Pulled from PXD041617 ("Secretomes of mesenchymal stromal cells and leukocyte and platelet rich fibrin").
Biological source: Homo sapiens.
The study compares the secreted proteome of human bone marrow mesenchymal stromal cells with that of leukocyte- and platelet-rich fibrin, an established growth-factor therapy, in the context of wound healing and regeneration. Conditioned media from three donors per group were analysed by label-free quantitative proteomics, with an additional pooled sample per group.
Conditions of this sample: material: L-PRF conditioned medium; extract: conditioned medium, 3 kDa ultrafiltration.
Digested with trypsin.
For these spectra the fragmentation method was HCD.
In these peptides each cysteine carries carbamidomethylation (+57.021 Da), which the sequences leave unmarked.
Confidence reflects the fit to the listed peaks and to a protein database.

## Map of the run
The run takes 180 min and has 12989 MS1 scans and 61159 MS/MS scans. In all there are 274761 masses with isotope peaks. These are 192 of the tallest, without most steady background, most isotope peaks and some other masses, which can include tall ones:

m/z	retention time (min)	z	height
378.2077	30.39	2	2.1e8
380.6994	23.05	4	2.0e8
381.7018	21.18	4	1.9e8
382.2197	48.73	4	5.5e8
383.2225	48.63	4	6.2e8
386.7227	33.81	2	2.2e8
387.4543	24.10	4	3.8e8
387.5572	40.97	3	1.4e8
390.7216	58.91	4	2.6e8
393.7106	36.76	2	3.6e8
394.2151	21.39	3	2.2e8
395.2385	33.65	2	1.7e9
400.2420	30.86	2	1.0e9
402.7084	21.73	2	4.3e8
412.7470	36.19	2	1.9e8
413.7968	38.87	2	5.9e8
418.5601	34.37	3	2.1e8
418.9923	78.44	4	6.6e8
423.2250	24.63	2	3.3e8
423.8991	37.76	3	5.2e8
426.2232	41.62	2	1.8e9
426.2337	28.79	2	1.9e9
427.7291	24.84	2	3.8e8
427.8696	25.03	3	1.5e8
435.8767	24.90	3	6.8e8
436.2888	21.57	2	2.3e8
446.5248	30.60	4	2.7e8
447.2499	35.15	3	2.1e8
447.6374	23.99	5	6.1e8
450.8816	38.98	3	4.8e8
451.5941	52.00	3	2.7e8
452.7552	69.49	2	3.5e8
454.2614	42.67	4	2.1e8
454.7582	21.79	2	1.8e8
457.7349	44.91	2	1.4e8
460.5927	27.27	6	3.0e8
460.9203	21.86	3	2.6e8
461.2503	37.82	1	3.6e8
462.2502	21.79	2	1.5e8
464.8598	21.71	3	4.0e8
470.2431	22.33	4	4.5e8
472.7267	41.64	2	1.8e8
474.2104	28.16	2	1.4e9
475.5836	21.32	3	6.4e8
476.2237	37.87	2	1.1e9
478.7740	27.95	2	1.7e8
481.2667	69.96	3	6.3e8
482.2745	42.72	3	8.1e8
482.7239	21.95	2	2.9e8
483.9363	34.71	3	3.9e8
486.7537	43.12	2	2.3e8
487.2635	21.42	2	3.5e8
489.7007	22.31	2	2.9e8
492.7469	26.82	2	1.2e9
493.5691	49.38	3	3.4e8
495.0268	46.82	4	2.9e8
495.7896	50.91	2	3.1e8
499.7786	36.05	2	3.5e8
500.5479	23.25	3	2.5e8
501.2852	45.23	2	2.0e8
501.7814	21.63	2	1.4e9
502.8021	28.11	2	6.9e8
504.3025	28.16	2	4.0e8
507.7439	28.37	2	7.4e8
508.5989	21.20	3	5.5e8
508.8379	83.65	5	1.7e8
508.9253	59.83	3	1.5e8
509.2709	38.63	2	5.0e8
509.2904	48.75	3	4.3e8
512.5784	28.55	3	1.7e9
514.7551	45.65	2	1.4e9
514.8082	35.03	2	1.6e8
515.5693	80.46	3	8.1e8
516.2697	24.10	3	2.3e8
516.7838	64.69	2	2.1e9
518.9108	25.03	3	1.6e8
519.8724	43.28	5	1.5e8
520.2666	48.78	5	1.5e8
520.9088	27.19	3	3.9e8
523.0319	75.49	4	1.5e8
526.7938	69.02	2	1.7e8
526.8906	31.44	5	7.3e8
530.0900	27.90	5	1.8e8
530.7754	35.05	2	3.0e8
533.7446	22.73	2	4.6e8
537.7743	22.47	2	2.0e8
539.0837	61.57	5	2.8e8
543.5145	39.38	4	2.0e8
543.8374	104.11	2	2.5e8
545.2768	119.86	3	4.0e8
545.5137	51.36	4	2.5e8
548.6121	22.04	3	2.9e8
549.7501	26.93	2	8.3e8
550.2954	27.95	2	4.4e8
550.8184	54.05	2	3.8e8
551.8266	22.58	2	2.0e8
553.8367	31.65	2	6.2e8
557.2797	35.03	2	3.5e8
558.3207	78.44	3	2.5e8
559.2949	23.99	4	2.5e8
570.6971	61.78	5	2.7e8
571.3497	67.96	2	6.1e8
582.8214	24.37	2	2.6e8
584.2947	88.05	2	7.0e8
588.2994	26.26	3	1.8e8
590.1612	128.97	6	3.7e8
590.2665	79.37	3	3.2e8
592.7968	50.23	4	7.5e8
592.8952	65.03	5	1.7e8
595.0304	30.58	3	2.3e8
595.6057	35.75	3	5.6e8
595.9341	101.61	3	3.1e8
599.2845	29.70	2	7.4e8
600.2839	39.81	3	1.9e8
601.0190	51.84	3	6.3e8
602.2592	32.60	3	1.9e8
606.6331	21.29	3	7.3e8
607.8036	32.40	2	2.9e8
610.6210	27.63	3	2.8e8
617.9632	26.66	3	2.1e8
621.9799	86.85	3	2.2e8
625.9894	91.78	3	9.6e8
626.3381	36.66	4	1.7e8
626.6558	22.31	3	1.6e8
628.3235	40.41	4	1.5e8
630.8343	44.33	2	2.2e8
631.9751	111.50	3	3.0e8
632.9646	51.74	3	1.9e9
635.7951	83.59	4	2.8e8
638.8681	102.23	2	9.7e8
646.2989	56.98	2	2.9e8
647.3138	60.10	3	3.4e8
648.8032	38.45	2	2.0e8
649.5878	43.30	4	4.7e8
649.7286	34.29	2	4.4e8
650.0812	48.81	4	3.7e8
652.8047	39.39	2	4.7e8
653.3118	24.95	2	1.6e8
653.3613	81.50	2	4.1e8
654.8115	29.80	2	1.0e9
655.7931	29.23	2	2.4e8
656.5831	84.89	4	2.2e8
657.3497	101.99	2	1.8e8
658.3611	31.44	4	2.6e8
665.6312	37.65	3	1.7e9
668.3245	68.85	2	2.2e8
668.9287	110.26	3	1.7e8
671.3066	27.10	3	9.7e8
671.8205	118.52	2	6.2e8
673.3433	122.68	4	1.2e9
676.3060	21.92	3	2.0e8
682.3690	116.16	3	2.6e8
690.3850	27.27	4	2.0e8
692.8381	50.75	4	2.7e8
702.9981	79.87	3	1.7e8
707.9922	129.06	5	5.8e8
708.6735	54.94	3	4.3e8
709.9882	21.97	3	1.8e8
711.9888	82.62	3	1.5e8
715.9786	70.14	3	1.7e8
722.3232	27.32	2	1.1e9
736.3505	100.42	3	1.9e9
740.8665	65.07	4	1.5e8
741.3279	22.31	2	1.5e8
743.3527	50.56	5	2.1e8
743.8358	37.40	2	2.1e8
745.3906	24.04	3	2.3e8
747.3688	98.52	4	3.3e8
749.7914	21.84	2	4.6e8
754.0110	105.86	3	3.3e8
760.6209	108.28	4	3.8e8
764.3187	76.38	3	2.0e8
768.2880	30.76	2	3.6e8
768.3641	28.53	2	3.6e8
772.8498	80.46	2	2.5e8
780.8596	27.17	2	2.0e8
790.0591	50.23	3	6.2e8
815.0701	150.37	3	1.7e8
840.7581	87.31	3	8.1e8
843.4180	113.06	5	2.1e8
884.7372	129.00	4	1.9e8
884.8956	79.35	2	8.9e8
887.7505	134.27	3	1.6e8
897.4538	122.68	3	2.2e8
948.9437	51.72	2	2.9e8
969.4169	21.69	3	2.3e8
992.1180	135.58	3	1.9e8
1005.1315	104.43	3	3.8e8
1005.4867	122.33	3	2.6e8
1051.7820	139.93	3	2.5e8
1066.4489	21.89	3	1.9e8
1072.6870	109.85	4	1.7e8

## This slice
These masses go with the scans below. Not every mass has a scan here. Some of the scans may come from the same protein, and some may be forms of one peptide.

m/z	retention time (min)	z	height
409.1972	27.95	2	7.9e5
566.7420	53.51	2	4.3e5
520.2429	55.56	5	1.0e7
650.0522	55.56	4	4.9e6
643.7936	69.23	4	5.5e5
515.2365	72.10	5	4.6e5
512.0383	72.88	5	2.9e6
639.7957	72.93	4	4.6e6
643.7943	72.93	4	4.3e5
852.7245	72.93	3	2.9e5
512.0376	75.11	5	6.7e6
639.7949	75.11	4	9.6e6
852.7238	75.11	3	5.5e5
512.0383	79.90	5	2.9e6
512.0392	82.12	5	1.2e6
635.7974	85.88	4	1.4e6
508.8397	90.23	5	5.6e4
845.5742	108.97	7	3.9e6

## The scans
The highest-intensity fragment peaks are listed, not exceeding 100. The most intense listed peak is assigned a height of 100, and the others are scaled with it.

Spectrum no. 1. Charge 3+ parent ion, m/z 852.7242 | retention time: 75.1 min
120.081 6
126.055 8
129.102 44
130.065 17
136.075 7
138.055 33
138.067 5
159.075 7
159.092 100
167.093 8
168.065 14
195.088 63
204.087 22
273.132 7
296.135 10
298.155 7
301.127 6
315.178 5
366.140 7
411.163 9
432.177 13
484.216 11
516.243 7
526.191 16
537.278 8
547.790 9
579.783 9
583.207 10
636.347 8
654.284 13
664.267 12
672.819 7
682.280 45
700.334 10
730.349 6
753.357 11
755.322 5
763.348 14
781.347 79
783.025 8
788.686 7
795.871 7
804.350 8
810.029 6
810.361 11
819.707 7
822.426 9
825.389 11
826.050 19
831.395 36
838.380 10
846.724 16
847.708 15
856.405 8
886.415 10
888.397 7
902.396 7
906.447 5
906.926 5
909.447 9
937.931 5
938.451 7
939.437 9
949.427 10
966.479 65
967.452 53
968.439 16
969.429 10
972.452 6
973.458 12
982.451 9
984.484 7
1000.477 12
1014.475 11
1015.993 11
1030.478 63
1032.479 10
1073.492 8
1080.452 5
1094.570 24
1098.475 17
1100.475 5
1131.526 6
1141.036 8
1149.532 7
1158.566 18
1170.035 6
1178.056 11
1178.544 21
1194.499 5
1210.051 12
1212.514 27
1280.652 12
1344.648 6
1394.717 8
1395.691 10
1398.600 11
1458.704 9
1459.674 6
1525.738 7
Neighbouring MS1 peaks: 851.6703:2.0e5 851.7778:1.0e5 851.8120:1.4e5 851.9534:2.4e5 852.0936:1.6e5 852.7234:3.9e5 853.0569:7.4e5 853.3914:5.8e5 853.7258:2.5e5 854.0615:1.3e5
Putative peptide: HGTDDGVVWMNWKGSWYSM[Oxidation]RK
How sure: almost certain, 99%
Peak annotations:
537.278 y4
700.334 y5
886.415 y6
973.458 y7
1030.478 y8
1158.566 y9
579.783 y9(2+)
1344.648 y10
672.819 y10(2+)
1458.704 y11
888.397 y13(2+)
937.931 y14(2+)
1015.993 y16(2+)
1073.492 y17(2+)
1210.051 y20(2+)
195.088 b2
296.135 b3
411.163 b4
526.191 b5
583.207 b6
682.280 b7
781.347 b8
484.216 b9(2+)
1098.475 b10
1212.514 b11
1398.600 b12
129.102 y1-H2O
636.347 y5-CH4SO
822.426 y6-CH4SO
966.479 y8-CH4SO
1094.570 y9-CH4SO
547.790 y9-CH4SO(2+)
1280.652 y10-CH4SO
1525.738 y12-CH4SO
856.405 y13-CH4SO(2+)
1178.056 y20-CH4SO(2+)
664.267 b7-H2O
763.348 b8-H2O
949.427 b9-H2O
1080.452 b10-H2O
1194.499 b11-H2O
755.322 b13-NH3(2+)
167.093 a2
654.284 a7
753.357 a8
831.395 prec-CH4SO(3+)
846.724 prec-H2O(3+)
159.075 internal GT
273.132 internal NW-CO
301.127 internal NW
136.075 imm Y
159.092 imm W

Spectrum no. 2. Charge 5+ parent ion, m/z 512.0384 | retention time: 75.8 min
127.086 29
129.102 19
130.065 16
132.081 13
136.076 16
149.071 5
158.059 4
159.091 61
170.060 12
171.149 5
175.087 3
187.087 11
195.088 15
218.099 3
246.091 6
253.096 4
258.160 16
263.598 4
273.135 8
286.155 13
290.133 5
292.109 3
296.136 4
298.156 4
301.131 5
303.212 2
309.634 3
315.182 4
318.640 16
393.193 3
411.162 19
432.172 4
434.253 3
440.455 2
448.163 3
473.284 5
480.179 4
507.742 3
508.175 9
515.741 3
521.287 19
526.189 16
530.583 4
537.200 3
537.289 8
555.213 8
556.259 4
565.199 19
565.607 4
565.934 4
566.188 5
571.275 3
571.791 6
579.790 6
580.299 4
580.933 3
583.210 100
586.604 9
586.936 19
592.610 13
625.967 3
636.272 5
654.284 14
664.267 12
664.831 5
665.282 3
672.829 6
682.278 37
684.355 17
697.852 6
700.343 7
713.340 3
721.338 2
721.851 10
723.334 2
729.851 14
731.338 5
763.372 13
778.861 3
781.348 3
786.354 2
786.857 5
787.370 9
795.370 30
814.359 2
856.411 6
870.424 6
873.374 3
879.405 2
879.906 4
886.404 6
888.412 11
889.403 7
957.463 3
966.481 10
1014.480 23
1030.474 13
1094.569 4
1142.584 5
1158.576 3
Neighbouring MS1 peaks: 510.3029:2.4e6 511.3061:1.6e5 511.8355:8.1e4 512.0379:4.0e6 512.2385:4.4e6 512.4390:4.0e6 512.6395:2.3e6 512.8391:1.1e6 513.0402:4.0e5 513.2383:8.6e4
Same neutral mass as scan 1, in a different charge state. A modification may sit on another residue here, which would move the fragments between the two sites. Recurring here: that scan's b2, b3, b4, b5, b6, b7, b8 and y13(2+).
Putative peptide: HGTDDGVVWM[Oxidation]NWKGSWYSMRK
How sure: almost certain, 99%
Peak annotations:
303.212 y2
434.253 y3
521.287 y4
684.355 y5
870.424 y6
957.463 y7
1014.480 y8
507.742 y8(2+)
1142.584 y9
571.791 y9(2+)
664.831 y10(2+)
721.851 y11(2+)
795.370 y12(2+)
530.583 y12(3+)
888.412 y13(2+)
592.610 y13(3+)
195.088 b2
296.136 b3
411.162 b4
526.189 b5
263.598 b5(2+)
583.210 b6
292.109 b6(2+)
682.278 b7
781.348 b8
129.102 y1-H2O
713.340 y11-NH3(2+)
763.372 y12-CH4SO(2+)
786.857 y12-NH3(2+)
856.411 y13-CH4SO(2+)
879.405 y13-H2O(2+)
508.175 b5-H2O
565.199 b6-H2O
664.267 b7-H2O
555.213 a6
654.284 a7
258.160 internal VW-CO
273.135 internal NW-CO
286.155 internal VW
301.131 internal NW
315.182 internal WK
448.163 internal WM[Oxidation]N
136.076 imm Y
159.091 imm W
879.906 y13-H2O(2+) iso1

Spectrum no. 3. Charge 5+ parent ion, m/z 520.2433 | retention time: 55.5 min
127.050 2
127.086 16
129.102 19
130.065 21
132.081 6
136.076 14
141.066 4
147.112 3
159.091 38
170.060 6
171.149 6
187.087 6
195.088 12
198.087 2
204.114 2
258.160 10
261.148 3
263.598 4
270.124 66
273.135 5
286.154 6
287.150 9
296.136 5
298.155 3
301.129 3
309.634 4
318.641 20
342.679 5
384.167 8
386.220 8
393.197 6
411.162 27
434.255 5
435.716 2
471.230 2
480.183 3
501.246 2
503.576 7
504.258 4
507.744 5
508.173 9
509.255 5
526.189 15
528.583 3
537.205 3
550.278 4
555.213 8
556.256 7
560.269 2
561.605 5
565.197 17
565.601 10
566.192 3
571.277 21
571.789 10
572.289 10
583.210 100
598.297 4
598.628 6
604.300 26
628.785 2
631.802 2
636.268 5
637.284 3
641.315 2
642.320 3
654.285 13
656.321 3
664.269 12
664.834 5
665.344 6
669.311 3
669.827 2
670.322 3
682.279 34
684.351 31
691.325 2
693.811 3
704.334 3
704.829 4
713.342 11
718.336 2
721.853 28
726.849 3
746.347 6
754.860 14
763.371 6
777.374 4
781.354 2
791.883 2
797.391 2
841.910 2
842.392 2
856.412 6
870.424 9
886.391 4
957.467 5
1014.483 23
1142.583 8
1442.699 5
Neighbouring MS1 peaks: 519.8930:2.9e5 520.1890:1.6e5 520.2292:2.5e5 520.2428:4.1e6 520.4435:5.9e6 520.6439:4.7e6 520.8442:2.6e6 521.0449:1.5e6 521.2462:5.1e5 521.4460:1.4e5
Putative peptide: unknown

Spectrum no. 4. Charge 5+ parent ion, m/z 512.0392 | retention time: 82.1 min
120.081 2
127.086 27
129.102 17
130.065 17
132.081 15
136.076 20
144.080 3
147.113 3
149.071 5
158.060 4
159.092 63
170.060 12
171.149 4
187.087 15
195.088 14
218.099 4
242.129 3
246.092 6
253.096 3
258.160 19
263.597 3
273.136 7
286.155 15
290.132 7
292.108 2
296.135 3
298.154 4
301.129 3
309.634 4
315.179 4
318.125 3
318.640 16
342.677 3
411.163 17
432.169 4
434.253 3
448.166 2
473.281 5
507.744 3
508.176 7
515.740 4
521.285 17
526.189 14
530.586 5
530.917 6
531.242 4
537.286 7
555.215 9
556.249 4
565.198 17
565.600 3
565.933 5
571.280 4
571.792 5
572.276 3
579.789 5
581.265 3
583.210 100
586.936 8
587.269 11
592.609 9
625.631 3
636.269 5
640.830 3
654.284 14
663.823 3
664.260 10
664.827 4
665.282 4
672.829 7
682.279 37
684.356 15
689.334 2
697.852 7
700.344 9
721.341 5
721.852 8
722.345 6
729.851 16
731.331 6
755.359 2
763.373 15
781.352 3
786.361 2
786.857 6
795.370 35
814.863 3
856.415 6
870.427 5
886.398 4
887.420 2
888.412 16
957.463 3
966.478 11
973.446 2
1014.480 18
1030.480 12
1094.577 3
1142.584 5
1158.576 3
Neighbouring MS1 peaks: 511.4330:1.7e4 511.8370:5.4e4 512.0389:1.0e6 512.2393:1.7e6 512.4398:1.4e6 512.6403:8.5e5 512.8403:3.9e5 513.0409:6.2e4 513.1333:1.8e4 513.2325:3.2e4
Same precursor as scan 2, but 6 min later. Recurring here: that scan's y9, y9(2+), y10(2+), y11(2+), y12(2+), y12(3+), y13(2+) and y13(3+).
Putative peptide: HGTDDGVVWM[Oxidation]NWKGSWYSMRK
How sure: almost certain, 98%
Peak annotations:
147.113 y1
434.253 y3
521.285 y4
684.356 y5
342.677 y5(2+)
870.427 y6
957.463 y7
1014.480 y8
507.744 y8(2+)
1142.584 y9
571.792 y9(2+)
664.827 y10(2+)
721.852 y11(2+)
795.370 y12(2+)
530.586 y12(3+)
888.412 y13(2+)
592.609 y13(3+)
625.631 y14(3+)
195.088 b2
296.135 b3
411.163 b4
526.189 b5
263.597 b5(2+)
583.210 b6
292.108 b6(2+)
682.279 b7
781.352 b8
129.102 y1-H2O
763.373 y12-CH4SO(2+)
786.361 y12-H2O(2+)
786.857 y12-NH3(2+)
856.415 y13-CH4SO(2+)
508.176 b5-H2O
565.198 b6-H2O
555.215 a6
654.284 a7
258.160 internal VW-CO
273.136 internal NW-CO
286.155 internal VW
301.129 internal NW
315.179 internal WK
448.166 internal WM[Oxidation]N
136.076 imm Y
159.092 imm W
530.917 y12(3+) iso1

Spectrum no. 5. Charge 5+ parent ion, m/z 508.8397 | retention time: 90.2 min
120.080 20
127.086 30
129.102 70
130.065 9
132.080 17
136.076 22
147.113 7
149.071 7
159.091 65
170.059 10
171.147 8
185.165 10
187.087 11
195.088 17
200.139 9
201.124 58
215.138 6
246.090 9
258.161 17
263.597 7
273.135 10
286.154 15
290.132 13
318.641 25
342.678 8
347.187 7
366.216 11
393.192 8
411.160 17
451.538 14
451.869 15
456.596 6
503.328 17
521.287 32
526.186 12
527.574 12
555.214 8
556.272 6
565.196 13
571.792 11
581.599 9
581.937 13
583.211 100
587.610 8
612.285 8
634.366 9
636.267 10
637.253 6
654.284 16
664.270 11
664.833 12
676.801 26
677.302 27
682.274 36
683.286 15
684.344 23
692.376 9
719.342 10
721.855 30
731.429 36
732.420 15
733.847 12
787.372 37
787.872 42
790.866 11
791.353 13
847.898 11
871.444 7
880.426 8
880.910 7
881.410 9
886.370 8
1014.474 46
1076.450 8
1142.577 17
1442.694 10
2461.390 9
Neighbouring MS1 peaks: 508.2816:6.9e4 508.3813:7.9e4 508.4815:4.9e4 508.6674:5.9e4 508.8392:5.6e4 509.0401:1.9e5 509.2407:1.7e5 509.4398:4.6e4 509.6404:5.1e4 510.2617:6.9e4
Compared with scan 1, the neutral mass is about 15.99 Da lighter. The peaks in common include that scan's b2, b4, b5, b6 and b7. Moved by the same mass, divided by the ion's charge: scan 1's y4 to 521.287, y5 to 684.344, y8 to 1014.474, y9 to 1142.577, y9(2+) to 571.792.
Putative peptide: HGTDDGVVWMNWKGSWYSMRK
How sure: almost certain, 99%
Peak annotations:
147.113 y1
521.287 y4
684.344 y5
342.678 y5(2+)
1014.474 y8
1142.577 y9
571.792 y9(2+)
664.833 y10(2+)
1442.694 y11
721.855 y11(2+)
787.372 y12(2+)
880.426 y13(2+)
195.088 b2
411.160 b4
526.186 b5
263.597 b5(2+)
583.211 b6
682.274 b7
129.102 y1-H2O
565.196 b6-H2O
664.270 b7-H2O
555.214 a6
654.284 a7
246.090 internal MN
258.161 internal VW-CO
286.154 internal VW
136.076 imm Y
159.091 imm W
787.872 y12(2+) iso1

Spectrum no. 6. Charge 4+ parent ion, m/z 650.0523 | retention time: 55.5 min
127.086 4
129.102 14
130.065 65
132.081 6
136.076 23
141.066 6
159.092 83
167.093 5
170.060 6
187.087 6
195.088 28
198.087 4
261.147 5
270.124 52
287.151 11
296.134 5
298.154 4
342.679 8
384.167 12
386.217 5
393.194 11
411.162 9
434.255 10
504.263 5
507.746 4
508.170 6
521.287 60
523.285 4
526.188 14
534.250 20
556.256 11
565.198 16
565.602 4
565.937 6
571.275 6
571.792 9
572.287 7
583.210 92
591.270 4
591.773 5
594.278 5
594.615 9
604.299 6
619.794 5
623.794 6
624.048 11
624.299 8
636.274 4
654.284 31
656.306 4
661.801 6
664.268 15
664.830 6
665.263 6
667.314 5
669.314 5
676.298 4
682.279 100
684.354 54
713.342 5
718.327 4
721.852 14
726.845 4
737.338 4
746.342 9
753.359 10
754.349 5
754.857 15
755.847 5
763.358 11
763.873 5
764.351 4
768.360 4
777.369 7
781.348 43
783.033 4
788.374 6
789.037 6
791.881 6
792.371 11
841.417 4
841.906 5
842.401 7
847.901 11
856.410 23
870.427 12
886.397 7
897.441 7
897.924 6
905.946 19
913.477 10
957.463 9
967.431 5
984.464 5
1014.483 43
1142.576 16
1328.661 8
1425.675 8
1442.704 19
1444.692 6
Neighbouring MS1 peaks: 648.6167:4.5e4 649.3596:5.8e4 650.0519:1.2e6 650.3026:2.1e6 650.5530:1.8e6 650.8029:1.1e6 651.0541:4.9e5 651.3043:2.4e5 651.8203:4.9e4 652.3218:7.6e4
Putative peptide: none found

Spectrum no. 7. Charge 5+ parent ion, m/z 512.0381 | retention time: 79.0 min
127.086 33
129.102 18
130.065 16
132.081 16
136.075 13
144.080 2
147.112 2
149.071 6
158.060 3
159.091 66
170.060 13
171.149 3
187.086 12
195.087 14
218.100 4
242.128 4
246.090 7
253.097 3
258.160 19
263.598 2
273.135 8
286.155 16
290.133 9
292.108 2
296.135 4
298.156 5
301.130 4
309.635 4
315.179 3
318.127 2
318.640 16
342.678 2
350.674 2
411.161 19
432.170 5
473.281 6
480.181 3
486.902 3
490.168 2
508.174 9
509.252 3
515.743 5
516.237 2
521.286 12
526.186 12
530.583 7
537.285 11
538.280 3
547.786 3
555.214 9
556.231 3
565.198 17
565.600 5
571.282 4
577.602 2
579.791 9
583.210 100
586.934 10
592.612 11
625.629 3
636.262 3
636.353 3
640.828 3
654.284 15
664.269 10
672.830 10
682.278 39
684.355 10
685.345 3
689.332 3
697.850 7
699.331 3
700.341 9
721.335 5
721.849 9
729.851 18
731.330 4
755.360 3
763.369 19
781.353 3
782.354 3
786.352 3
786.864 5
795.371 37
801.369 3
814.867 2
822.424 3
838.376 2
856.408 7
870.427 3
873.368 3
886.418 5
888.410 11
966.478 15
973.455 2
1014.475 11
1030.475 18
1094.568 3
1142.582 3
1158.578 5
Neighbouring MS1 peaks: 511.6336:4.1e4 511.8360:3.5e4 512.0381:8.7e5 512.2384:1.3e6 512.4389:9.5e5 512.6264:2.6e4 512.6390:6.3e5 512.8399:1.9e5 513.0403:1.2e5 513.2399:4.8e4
The same precursor as scan 2, but 3 min later. A modification may sit on another residue here, which would move the fragments between the two sites. Recurring here: that scan's b6, b6(2+), b7, b8, y12(2+), y12(3+), y13(2+) and y13(3+).
Putative peptide: HGTDDGVVWMNWKGSWYSM[Oxidation]RK
How sure: almost certain, 99%
Peak annotations:
147.112 y1
537.285 y4
700.341 y5
350.674 y5(2+)
886.418 y6
973.455 y7
1030.475 y8
515.743 y8(2+)
1158.578 y9
579.791 y9(2+)
672.830 y10(2+)
729.851 y11(2+)
486.902 y11(3+)
795.371 y12(2+)
530.583 y12(3+)
888.410 y13(2+)
592.612 y13(3+)
625.629 y14(3+)
195.087 b2
296.135 b3
411.161 b4
526.186 b5
263.598 b5(2+)
583.210 b6
292.108 b6(2+)
682.278 b7
781.353 b8
129.102 y1-H2O
473.281 y4-CH4SO
822.424 y6-CH4SO
966.478 y8-CH4SO
1094.568 y9-CH4SO
547.786 y9-CH4SO(2+)
571.282 y9-NH3(2+)
640.828 y10-CH4SO(2+)
697.850 y11-CH4SO(2+)
721.335 y11-NH3(2+)
763.369 y12-CH4SO(2+)
786.864 y12-NH3(2+)
856.408 y13-CH4SO(2+)
508.174 b5-H2O
565.198 b6-H2O
664.269 b7-H2O
555.214 a6
654.284 a7
246.090 internal MN
258.160 internal VW-CO
273.135 internal NW-CO
286.155 internal VW
290.133 internal WM-CO
301.130 internal NW
315.179 internal WK
318.127 internal WM
432.170 internal WMN
136.075 imm Y
159.091 imm W

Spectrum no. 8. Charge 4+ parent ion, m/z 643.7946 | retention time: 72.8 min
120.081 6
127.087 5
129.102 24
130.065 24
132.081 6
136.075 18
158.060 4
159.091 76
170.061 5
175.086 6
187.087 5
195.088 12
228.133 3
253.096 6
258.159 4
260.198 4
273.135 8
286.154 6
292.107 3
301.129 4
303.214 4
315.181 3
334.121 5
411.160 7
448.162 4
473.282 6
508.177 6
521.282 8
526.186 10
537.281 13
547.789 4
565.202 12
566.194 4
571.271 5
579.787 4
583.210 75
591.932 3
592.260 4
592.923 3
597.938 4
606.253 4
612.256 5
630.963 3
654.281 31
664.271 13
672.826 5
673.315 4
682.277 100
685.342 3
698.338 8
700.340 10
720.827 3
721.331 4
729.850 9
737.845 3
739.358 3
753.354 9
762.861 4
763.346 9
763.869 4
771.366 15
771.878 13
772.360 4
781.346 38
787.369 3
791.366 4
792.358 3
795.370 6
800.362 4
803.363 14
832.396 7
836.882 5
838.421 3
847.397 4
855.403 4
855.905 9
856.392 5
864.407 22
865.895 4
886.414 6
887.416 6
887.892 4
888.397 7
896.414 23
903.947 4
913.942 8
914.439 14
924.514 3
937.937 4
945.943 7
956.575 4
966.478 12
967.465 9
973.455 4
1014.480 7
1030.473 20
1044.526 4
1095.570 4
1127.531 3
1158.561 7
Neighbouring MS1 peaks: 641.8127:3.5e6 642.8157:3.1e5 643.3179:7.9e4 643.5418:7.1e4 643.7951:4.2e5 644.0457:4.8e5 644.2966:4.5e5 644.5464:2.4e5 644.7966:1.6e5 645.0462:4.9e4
Against scan 4, this peptide measures about 15.99 Da heavier. Recurring here: scan 4's b2, b4, b5, b6, b6(2+), b7 and b8. Shifted by that mass: scan 4's y4 to 537.281, y5 to 700.340, y6 to 886.414, y7 to 973.455, y8 to 1030.473.
Putative peptide: HGTDDGVVWM[Oxidation]NWKGSWYSM[Oxidation]RK
How sure: almost certain, 99%
Peak annotations:
303.214 y2
537.281 y4
700.340 y5
886.414 y6
973.455 y7
1030.473 y8
1158.561 y9
579.787 y9(2+)
672.826 y10(2+)
729.850 y11(2+)
803.363 y12(2+)
896.414 y13(2+)
597.938 y13(3+)
945.943 y14(2+)
630.963 y14(3+)
721.331 y17(3+)
195.088 b2
411.160 b4
526.186 b5
583.210 b6
292.107 b6(2+)
682.277 b7
781.346 b8
800.362 b14(2+)
129.102 y1-H2O
473.282 y4-CH4SO
966.478 y8-CH4SO
547.789 y9-CH4SO(2+)
571.271 y9-NH3(2+)
771.366 y12-CH4SO(2+)
864.407 y13-CH4SO(2+)
887.892 y13-NH3(2+)
913.942 y14-CH4SO(2+)
508.177 b5-H2O
565.202 b6-H2O
664.271 b7-H2O
763.346 b8-H2O
654.281 a7
753.354 a8
258.159 internal VW-CO
273.135 internal NW-CO
286.154 internal VW
301.129 internal NW
315.181 internal WK
334.121 internal WM[Oxidation]
448.162 internal WM[Oxidation]N
136.075 imm Y
159.091 imm W
887.416 y6 iso1
888.397 y13-NH3(2+) iso1
914.439 y14-CH4SO(2+) iso1

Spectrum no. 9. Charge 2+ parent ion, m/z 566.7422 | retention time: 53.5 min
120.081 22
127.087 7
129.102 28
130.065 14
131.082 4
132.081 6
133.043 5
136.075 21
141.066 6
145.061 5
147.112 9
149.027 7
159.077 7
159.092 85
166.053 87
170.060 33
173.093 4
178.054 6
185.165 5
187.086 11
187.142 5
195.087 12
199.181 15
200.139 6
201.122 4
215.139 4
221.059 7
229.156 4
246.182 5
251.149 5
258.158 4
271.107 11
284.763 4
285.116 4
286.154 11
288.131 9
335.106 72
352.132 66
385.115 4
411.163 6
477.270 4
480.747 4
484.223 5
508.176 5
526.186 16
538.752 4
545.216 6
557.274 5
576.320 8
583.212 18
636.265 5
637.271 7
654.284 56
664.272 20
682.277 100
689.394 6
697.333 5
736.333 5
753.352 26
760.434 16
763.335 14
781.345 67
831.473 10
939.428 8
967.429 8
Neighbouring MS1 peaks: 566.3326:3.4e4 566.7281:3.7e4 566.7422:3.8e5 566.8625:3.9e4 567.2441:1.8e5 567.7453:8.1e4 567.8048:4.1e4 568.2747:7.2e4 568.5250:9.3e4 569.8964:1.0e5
Relative to scan 1, the neutral mass is about 1423.68 Da lighter. The peaks in common include scan 1's b2, b4, b5, b6, b7 and b8.
Putative peptide: HGTDDGVVWM[Oxidation]
How sure: almost certain, 99%
Peak annotations:
166.053 y1
352.132 y2
195.087 b2
411.163 b4
526.186 b5
583.212 b6
682.277 b7
781.345 b8
967.429 b9
288.131 y2-CH4SO
508.176 b5-H2O
664.272 b7-H2O
763.335 b8-H2O
654.284 a7
753.352 a8
939.428 a9
131.082 internal GT-CO
141.066 internal GT-H2O
159.077 internal GT
258.158 internal VW-CO
286.154 internal VW
159.092 imm W

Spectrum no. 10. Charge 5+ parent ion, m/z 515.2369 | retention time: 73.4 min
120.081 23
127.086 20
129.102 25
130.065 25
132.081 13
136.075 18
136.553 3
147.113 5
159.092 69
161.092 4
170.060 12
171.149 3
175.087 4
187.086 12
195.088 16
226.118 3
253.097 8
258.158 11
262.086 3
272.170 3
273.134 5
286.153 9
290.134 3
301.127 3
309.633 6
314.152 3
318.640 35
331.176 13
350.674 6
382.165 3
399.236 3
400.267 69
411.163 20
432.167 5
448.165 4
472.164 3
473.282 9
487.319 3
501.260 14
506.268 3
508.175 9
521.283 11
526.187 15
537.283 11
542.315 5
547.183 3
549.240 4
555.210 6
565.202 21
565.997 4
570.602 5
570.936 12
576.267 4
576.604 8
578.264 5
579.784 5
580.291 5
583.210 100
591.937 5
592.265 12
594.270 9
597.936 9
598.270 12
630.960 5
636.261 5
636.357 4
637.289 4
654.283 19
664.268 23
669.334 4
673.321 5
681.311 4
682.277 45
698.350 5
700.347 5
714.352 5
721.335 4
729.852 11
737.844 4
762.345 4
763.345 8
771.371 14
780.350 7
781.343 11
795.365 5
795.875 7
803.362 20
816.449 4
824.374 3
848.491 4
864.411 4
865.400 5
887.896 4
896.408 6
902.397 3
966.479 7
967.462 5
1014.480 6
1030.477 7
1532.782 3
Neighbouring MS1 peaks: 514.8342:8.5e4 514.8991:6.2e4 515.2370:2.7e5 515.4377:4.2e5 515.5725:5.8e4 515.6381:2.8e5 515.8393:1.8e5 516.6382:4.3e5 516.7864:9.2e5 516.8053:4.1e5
Same neutral mass as scan 8, in a different charge state. Recurring here: that scan's y8, y9(2+), y11(2+), y12(2+), y13(2+), y13(3+), y14(3+) and y17(3+).
Putative peptide: HGTDDGVVWM[Oxidation]NWKGSWYSM[Oxidation]RK
How sure: almost certain, 99%
Peak annotations:
147.113 y1
537.283 y4
700.347 y5
350.674 y5(2+)
1030.477 y8
579.784 y9(2+)
729.852 y11(2+)
803.362 y12(2+)
896.408 y13(2+)
597.936 y13(3+)
630.960 y14(3+)
721.335 y17(3+)
195.088 b2
411.163 b4
526.187 b5
583.210 b6
682.277 b7
781.343 b8
129.102 y1-H2O
473.282 y4-CH4SO
966.479 y8-CH4SO
771.371 y12-CH4SO(2+)
864.411 y13-CH4SO(2+)
887.896 y13-NH3(2+)
508.175 b5-H2O
565.202 b6-H2O
664.268 b7-H2O
763.345 b8-H2O
382.165 b8-H2O(2+)
654.283 a7
258.158 internal VW-CO
262.086 internal M[Oxidation]N
273.134 internal NW-CO
286.153 internal VW
301.127 internal NW
448.165 internal WM[Oxidation]N
136.075 imm Y
159.092 imm W
580.291 y9(2+) iso1
598.270 y13(3+) iso1

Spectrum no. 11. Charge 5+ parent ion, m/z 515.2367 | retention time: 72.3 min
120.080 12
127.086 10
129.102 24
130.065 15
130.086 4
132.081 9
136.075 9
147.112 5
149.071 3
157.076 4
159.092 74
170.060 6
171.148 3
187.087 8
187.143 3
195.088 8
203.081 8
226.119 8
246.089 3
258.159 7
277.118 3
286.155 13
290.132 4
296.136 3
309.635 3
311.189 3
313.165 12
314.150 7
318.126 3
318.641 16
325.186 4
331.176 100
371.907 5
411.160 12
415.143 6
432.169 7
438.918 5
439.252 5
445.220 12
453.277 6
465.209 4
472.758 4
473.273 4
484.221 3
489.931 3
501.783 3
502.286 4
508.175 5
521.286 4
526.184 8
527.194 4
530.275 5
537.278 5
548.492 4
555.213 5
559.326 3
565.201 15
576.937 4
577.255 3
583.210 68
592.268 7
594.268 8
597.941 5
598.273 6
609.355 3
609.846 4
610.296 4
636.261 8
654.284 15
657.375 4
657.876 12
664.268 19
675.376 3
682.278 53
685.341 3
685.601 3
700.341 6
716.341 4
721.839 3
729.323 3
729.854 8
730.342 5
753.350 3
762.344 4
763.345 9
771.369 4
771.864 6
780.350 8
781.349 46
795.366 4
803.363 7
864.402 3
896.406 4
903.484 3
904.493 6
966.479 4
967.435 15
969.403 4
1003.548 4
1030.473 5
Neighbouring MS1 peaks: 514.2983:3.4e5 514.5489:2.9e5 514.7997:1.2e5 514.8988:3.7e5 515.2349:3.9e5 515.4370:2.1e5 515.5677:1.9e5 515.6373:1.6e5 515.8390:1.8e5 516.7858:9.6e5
Same precursor as scan 10. The peaks in common include scan 10's y1, y4, y5, y8, y11(2+), y12(2+), y13(2+) and y13(3+).
Putative peptide: HGTDDGVVWM[Oxidation]NWKGSWYSM[Oxidation]RK
How sure: almost certain, 99%
Peak annotations:
147.112 y1
537.278 y4
700.341 y5
1030.473 y8
729.854 y11(2+)
803.363 y12(2+)
896.406 y13(2+)
597.941 y13(3+)
195.088 b2
296.136 b3
411.160 b4
526.184 b5
583.210 b6
682.278 b7
781.349 b8
967.435 b9
484.221 b9(2+)
129.102 y1-H2O
130.086 y1-NH3
966.479 y8-CH4SO
771.369 y12-CH4SO(2+)
508.175 b5-H2O
565.201 b6-H2O
664.268 b7-H2O
763.345 b8-H2O
555.213 a6
654.284 a7
753.350 a8
258.159 internal VW-CO
286.155 internal VW
136.075 imm Y
159.092 imm W
598.273 y13(3+) iso1
771.864 y12-CH4SO(2+) iso1

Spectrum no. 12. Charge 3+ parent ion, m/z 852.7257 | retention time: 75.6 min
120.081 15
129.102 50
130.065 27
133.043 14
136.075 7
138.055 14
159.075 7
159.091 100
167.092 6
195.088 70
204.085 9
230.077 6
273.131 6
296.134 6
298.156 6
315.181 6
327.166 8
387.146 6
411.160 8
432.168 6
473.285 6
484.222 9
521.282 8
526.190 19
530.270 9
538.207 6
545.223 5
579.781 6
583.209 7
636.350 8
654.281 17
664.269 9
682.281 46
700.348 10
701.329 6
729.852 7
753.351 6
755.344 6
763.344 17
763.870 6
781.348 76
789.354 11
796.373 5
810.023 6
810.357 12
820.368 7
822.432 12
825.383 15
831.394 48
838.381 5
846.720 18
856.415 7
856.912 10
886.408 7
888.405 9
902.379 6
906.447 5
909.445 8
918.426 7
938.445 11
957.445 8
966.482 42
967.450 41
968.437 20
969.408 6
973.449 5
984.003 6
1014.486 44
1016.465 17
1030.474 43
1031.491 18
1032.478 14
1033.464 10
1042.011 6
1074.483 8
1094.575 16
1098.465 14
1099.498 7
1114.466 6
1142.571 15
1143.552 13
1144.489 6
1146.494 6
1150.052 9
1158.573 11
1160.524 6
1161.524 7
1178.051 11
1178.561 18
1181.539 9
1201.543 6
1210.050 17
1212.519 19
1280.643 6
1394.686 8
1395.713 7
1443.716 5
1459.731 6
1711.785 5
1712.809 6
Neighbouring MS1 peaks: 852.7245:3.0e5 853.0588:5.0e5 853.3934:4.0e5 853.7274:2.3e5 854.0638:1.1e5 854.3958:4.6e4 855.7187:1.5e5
The same neutral mass as scan 2, in a different charge state and at about the same time. A modification may sit on another residue here, which would move the fragments between the two sites. Shared peaks include scan 2's b2, b3, b4, b5, b6, b7, b8 and y13(2+).
Putative peptide: HGTDDGVVWMNWKGSWYSM[Oxidation]RK
How sure: almost certain, 99%
Peak annotations:
700.348 y5
886.408 y6
973.449 y7
1030.474 y8
1158.573 y9
579.781 y9(2+)
729.852 y11(2+)
888.405 y13(2+)
1181.539 y19(2+)
1210.050 y20(2+)
195.088 b2
296.134 b3
411.160 b4
526.190 b5
583.209 b6
682.281 b7
781.348 b8
484.222 b9(2+)
1098.465 b10
1212.519 b11
129.102 y1-H2O
473.285 y4-CH4SO
636.350 y5-CH4SO
966.482 y8-CH4SO
1094.575 y9-CH4SO
1280.643 y10-CH4SO
1394.686 y11-CH4SO
856.415 y13-CH4SO(2+)
1178.051 y20-CH4SO(2+)
1201.543 y20-NH3(2+)
664.269 b7-H2O
763.344 b8-H2O
755.344 b13-NH3(2+)
167.092 a2
654.281 a7
753.351 a8
831.394 prec-CH4SO(3+)
846.720 prec-H2O(3+)
159.075 internal GT
315.181 internal WK
432.168 internal WMN
136.075 imm Y
159.091 imm W
856.912 y13-CH4SO(2+) iso1
1178.561 y20-CH4SO(2+) iso1

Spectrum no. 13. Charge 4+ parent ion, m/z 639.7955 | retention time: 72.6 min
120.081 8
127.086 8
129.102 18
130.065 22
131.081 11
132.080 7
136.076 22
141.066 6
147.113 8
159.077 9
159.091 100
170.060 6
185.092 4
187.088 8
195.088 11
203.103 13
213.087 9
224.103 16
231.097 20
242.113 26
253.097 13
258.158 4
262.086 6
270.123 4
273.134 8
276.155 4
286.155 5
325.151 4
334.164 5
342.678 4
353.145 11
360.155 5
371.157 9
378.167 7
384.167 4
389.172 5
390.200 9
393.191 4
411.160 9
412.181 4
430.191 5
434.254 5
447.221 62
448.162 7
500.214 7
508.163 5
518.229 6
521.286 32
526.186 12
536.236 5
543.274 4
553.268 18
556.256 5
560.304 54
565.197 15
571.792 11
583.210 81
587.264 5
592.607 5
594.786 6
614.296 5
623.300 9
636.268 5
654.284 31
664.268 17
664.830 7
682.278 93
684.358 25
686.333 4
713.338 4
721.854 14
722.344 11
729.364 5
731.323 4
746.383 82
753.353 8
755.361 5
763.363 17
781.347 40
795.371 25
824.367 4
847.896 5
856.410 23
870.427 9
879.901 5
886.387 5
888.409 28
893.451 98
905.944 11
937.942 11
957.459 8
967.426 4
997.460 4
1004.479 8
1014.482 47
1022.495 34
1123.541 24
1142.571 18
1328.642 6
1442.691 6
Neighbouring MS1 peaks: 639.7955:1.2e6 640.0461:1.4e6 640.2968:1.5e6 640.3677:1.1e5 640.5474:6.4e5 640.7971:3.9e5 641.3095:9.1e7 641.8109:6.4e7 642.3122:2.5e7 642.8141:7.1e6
Same neutral mass as scan 7, at another charge, but 6 min earlier. A modification may sit on another residue here, which would move the fragments between the two sites. Shared peaks include that scan's b5, b6, b7, b8, y1, y12(2+), y13(2+) and y13(3+).
Putative peptide: HGTDDGVVWM[Oxidation]NWKGSWYSMRK
How sure: almost certain, 99%
Peak annotations:
147.113 y1
434.254 y3
521.286 y4
342.678 y5(2+)
870.427 y6
957.459 y7
1014.482 y8
1142.571 y9
571.792 y9(2+)
664.830 y10(2+)
1442.691 y11
721.854 y11(2+)
795.371 y12(2+)
888.409 y13(2+)
592.607 y13(3+)
937.942 y14(2+)
195.088 b2
411.160 b4
526.186 b5
583.210 b6
682.278 b7
781.347 b8
967.426 b9
129.102 y1-H2O
334.164 y5-NH3(2+)
997.460 y8-NH3
713.338 y11-NH3(2+)
856.410 y13-CH4SO(2+)
879.901 y13-NH3(2+)
905.944 y14-CH4SO(2+)
565.197 b6-H2O
664.268 b7-H2O
654.284 a7
753.353 a8
131.081 internal GT-CO
141.066 internal GT-H2O
159.077 internal GT
258.158 internal VW-CO
262.086 internal M[Oxidation]N
286.155 internal VW
448.162 internal WM[Oxidation]N
136.076 imm Y
159.091 imm W

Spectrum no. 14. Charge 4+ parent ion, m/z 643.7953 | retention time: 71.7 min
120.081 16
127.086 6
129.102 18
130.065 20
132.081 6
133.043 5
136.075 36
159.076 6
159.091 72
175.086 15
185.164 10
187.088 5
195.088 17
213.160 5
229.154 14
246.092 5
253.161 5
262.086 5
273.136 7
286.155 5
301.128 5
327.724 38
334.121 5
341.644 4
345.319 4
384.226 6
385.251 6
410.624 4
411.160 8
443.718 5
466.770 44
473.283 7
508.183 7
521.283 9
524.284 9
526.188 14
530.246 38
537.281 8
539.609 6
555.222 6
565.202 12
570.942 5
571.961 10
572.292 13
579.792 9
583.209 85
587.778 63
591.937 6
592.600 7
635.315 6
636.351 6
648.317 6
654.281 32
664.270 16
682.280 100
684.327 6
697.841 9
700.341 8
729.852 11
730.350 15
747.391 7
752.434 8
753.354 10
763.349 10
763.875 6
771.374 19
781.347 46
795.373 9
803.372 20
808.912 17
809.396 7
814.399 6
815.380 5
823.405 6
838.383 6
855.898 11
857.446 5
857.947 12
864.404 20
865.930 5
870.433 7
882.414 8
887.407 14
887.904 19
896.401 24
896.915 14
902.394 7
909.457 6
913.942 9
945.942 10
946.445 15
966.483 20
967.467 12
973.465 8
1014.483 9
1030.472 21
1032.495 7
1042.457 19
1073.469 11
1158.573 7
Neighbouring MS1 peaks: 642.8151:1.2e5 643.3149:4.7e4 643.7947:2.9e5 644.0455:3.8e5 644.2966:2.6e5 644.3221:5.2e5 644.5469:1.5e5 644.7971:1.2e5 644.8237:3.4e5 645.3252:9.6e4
The same precursor as scan 8. Recurring here: that scan's y7, y8, y9, y9(2+), y11(2+), y12(2+), y13(2+) and y14(2+).
Putative peptide: HGTDDGVVWM[Oxidation]NWKGSWYSM[Oxidation]RK
How sure: almost certain, 99%
Peak annotations:
537.281 y4
700.341 y5
443.718 y6(2+)
973.465 y7
1030.472 y8
1158.573 y9
579.792 y9(2+)
729.852 y11(2+)
803.372 y12(2+)
896.401 y13(2+)
945.942 y14(2+)
195.088 b2
411.160 b4
526.188 b5
583.209 b6
682.280 b7
341.644 b7(2+)
781.347 b8
129.102 y1-H2O
473.283 y4-CH4SO
909.457 y7-CH4SO
966.483 y8-CH4SO
771.374 y12-CH4SO(2+)
864.404 y13-CH4SO(2+)
887.407 y13-H2O(2+)
887.904 y13-NH3(2+)
913.942 y14-CH4SO(2+)
508.183 b5-H2O
565.202 b6-H2O
664.270 b7-H2O
763.349 b8-H2O
654.281 a7
753.354 a8
159.076 internal GT
262.086 internal M[Oxidation]N
273.136 internal NW-CO
286.155 internal VW
301.128 internal NW
334.121 internal WM[Oxidation]
136.075 imm Y
159.091 imm W
730.350 y11(2+) iso1
946.445 y14(2+) iso1

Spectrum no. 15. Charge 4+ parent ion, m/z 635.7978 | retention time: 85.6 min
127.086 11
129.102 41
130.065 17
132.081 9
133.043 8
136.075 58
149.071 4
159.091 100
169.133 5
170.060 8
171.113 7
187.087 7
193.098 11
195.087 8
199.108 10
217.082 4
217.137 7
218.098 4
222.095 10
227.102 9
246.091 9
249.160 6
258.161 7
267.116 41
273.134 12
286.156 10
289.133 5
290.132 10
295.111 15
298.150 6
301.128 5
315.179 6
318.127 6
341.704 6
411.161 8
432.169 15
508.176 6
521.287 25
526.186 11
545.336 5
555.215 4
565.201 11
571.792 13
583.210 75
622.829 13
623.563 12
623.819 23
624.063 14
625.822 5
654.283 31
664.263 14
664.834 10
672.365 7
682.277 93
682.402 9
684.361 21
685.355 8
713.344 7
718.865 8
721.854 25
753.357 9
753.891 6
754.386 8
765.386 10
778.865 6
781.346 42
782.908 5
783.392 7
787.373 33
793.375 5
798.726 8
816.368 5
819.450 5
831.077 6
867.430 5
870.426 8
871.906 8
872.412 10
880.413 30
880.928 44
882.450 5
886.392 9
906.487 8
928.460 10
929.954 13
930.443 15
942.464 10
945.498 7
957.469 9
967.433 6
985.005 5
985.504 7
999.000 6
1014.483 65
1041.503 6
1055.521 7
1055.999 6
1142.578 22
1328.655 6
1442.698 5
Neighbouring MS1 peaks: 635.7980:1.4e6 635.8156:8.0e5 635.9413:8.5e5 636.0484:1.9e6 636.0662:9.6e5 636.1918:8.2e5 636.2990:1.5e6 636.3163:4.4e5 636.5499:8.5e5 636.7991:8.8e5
The same neutral mass as scan 5, in a different charge state, but 5 min earlier. Shared peaks include scan 5's y8, y9, y9(2+), y10(2+), y11, y11(2+), y12(2+) and y13(2+).
Putative peptide: HGTDDGVVWMNWKGSWYSMRK
How sure: almost certain, 99%
Peak annotations:
521.287 y4
870.426 y6
957.469 y7
1014.483 y8
1142.578 y9
571.792 y9(2+)
1328.655 y10
664.834 y10(2+)
1442.698 y11
721.854 y11(2+)
787.373 y12(2+)
880.413 y13(2+)
929.954 y14(2+)
195.087 b2
411.161 b4
526.186 b5
583.210 b6
682.277 b7
781.346 b8
967.433 b9
129.102 y1-H2O
713.344 y11-NH3(2+)
778.865 y12-NH3(2+)
871.906 y13-NH3(2+)
508.176 b5-H2O
565.201 b6-H2O
664.263 b7-H2O
555.215 a6
654.283 a7
753.357 a8
217.082 internal TD
246.091 internal MN
258.161 internal VW-CO
273.134 internal NW-CO
286.156 internal VW
290.132 internal WM-CO
301.128 internal NW
315.179 internal WK
318.127 internal WM
432.169 internal WMN
136.075 imm Y
159.091 imm W
872.412 y13-NH3(2+) iso1

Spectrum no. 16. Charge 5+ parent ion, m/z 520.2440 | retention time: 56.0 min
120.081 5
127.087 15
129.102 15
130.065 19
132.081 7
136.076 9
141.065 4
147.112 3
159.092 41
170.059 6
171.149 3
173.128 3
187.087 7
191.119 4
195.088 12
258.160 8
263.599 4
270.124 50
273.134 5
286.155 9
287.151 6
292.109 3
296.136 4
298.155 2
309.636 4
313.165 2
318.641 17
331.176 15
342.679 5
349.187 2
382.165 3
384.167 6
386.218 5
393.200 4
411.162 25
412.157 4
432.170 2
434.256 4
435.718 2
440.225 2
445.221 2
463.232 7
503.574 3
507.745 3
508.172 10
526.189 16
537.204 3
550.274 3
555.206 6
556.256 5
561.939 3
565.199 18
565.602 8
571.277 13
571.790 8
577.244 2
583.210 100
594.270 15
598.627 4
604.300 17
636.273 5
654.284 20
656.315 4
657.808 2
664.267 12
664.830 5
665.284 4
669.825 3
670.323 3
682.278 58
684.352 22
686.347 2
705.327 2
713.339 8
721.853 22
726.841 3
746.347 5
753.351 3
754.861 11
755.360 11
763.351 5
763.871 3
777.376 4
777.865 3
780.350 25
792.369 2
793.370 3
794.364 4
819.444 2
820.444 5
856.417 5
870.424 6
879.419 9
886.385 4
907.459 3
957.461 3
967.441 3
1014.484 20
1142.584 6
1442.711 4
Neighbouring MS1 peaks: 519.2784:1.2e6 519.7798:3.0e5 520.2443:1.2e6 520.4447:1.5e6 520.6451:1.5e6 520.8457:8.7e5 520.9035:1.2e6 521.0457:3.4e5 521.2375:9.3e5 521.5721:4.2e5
Putative peptide: unassigned

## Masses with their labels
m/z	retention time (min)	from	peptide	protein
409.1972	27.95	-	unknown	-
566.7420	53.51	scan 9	HGTDDGVVWM[Oxidation]	FGB
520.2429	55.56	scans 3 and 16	unknown	-
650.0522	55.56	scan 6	unknown	-
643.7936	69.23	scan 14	HGTDDGVVWM[Oxidation]NWKGSWYSM[Oxidation]RK	FGB
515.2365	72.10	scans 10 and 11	HGTDDGVVWM[Oxidation]NWKGSWYSM[Oxidation]RK	FGB
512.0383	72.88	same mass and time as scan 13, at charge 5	HGTDDGVVWM[Oxidation]NWKGSWYSMRK	FGB
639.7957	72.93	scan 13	HGTDDGVVWM[Oxidation]NWKGSWYSMRK	FGB
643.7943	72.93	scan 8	HGTDDGVVWM[Oxidation]NWKGSWYSM[Oxidation]RK	FGB
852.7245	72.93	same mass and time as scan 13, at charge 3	HGTDDGVVWM[Oxidation]NWKGSWYSMRK	FGB
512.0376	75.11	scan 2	HGTDDGVVWM[Oxidation]NWKGSWYSMRK	FGB
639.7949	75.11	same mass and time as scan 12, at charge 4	HGTDDGVVWMNWKGSWYSM[Oxidation]RK	FGB
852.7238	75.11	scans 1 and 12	HGTDDGVVWMNWKGSWYSM[Oxidation]RK	FGB
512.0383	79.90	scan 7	HGTDDGVVWMNWKGSWYSM[Oxidation]RK	FGB
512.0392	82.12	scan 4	HGTDDGVVWM[Oxidation]NWKGSWYSMRK	FGB
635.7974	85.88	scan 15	HGTDDGVVWMNWKGSWYSMRK	FGB
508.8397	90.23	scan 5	HGTDDGVVWMNWKGSWYSMRK	FGB
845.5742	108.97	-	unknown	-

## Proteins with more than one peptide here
- Scans 1, 2, 4, 5, 7, 8, 9, 10, 11, 12, 13, 14 and 15: 2 peptides of Fibrinogen beta chain (FGB, P02675). These scans cover residues 459-479 of its 491 residues.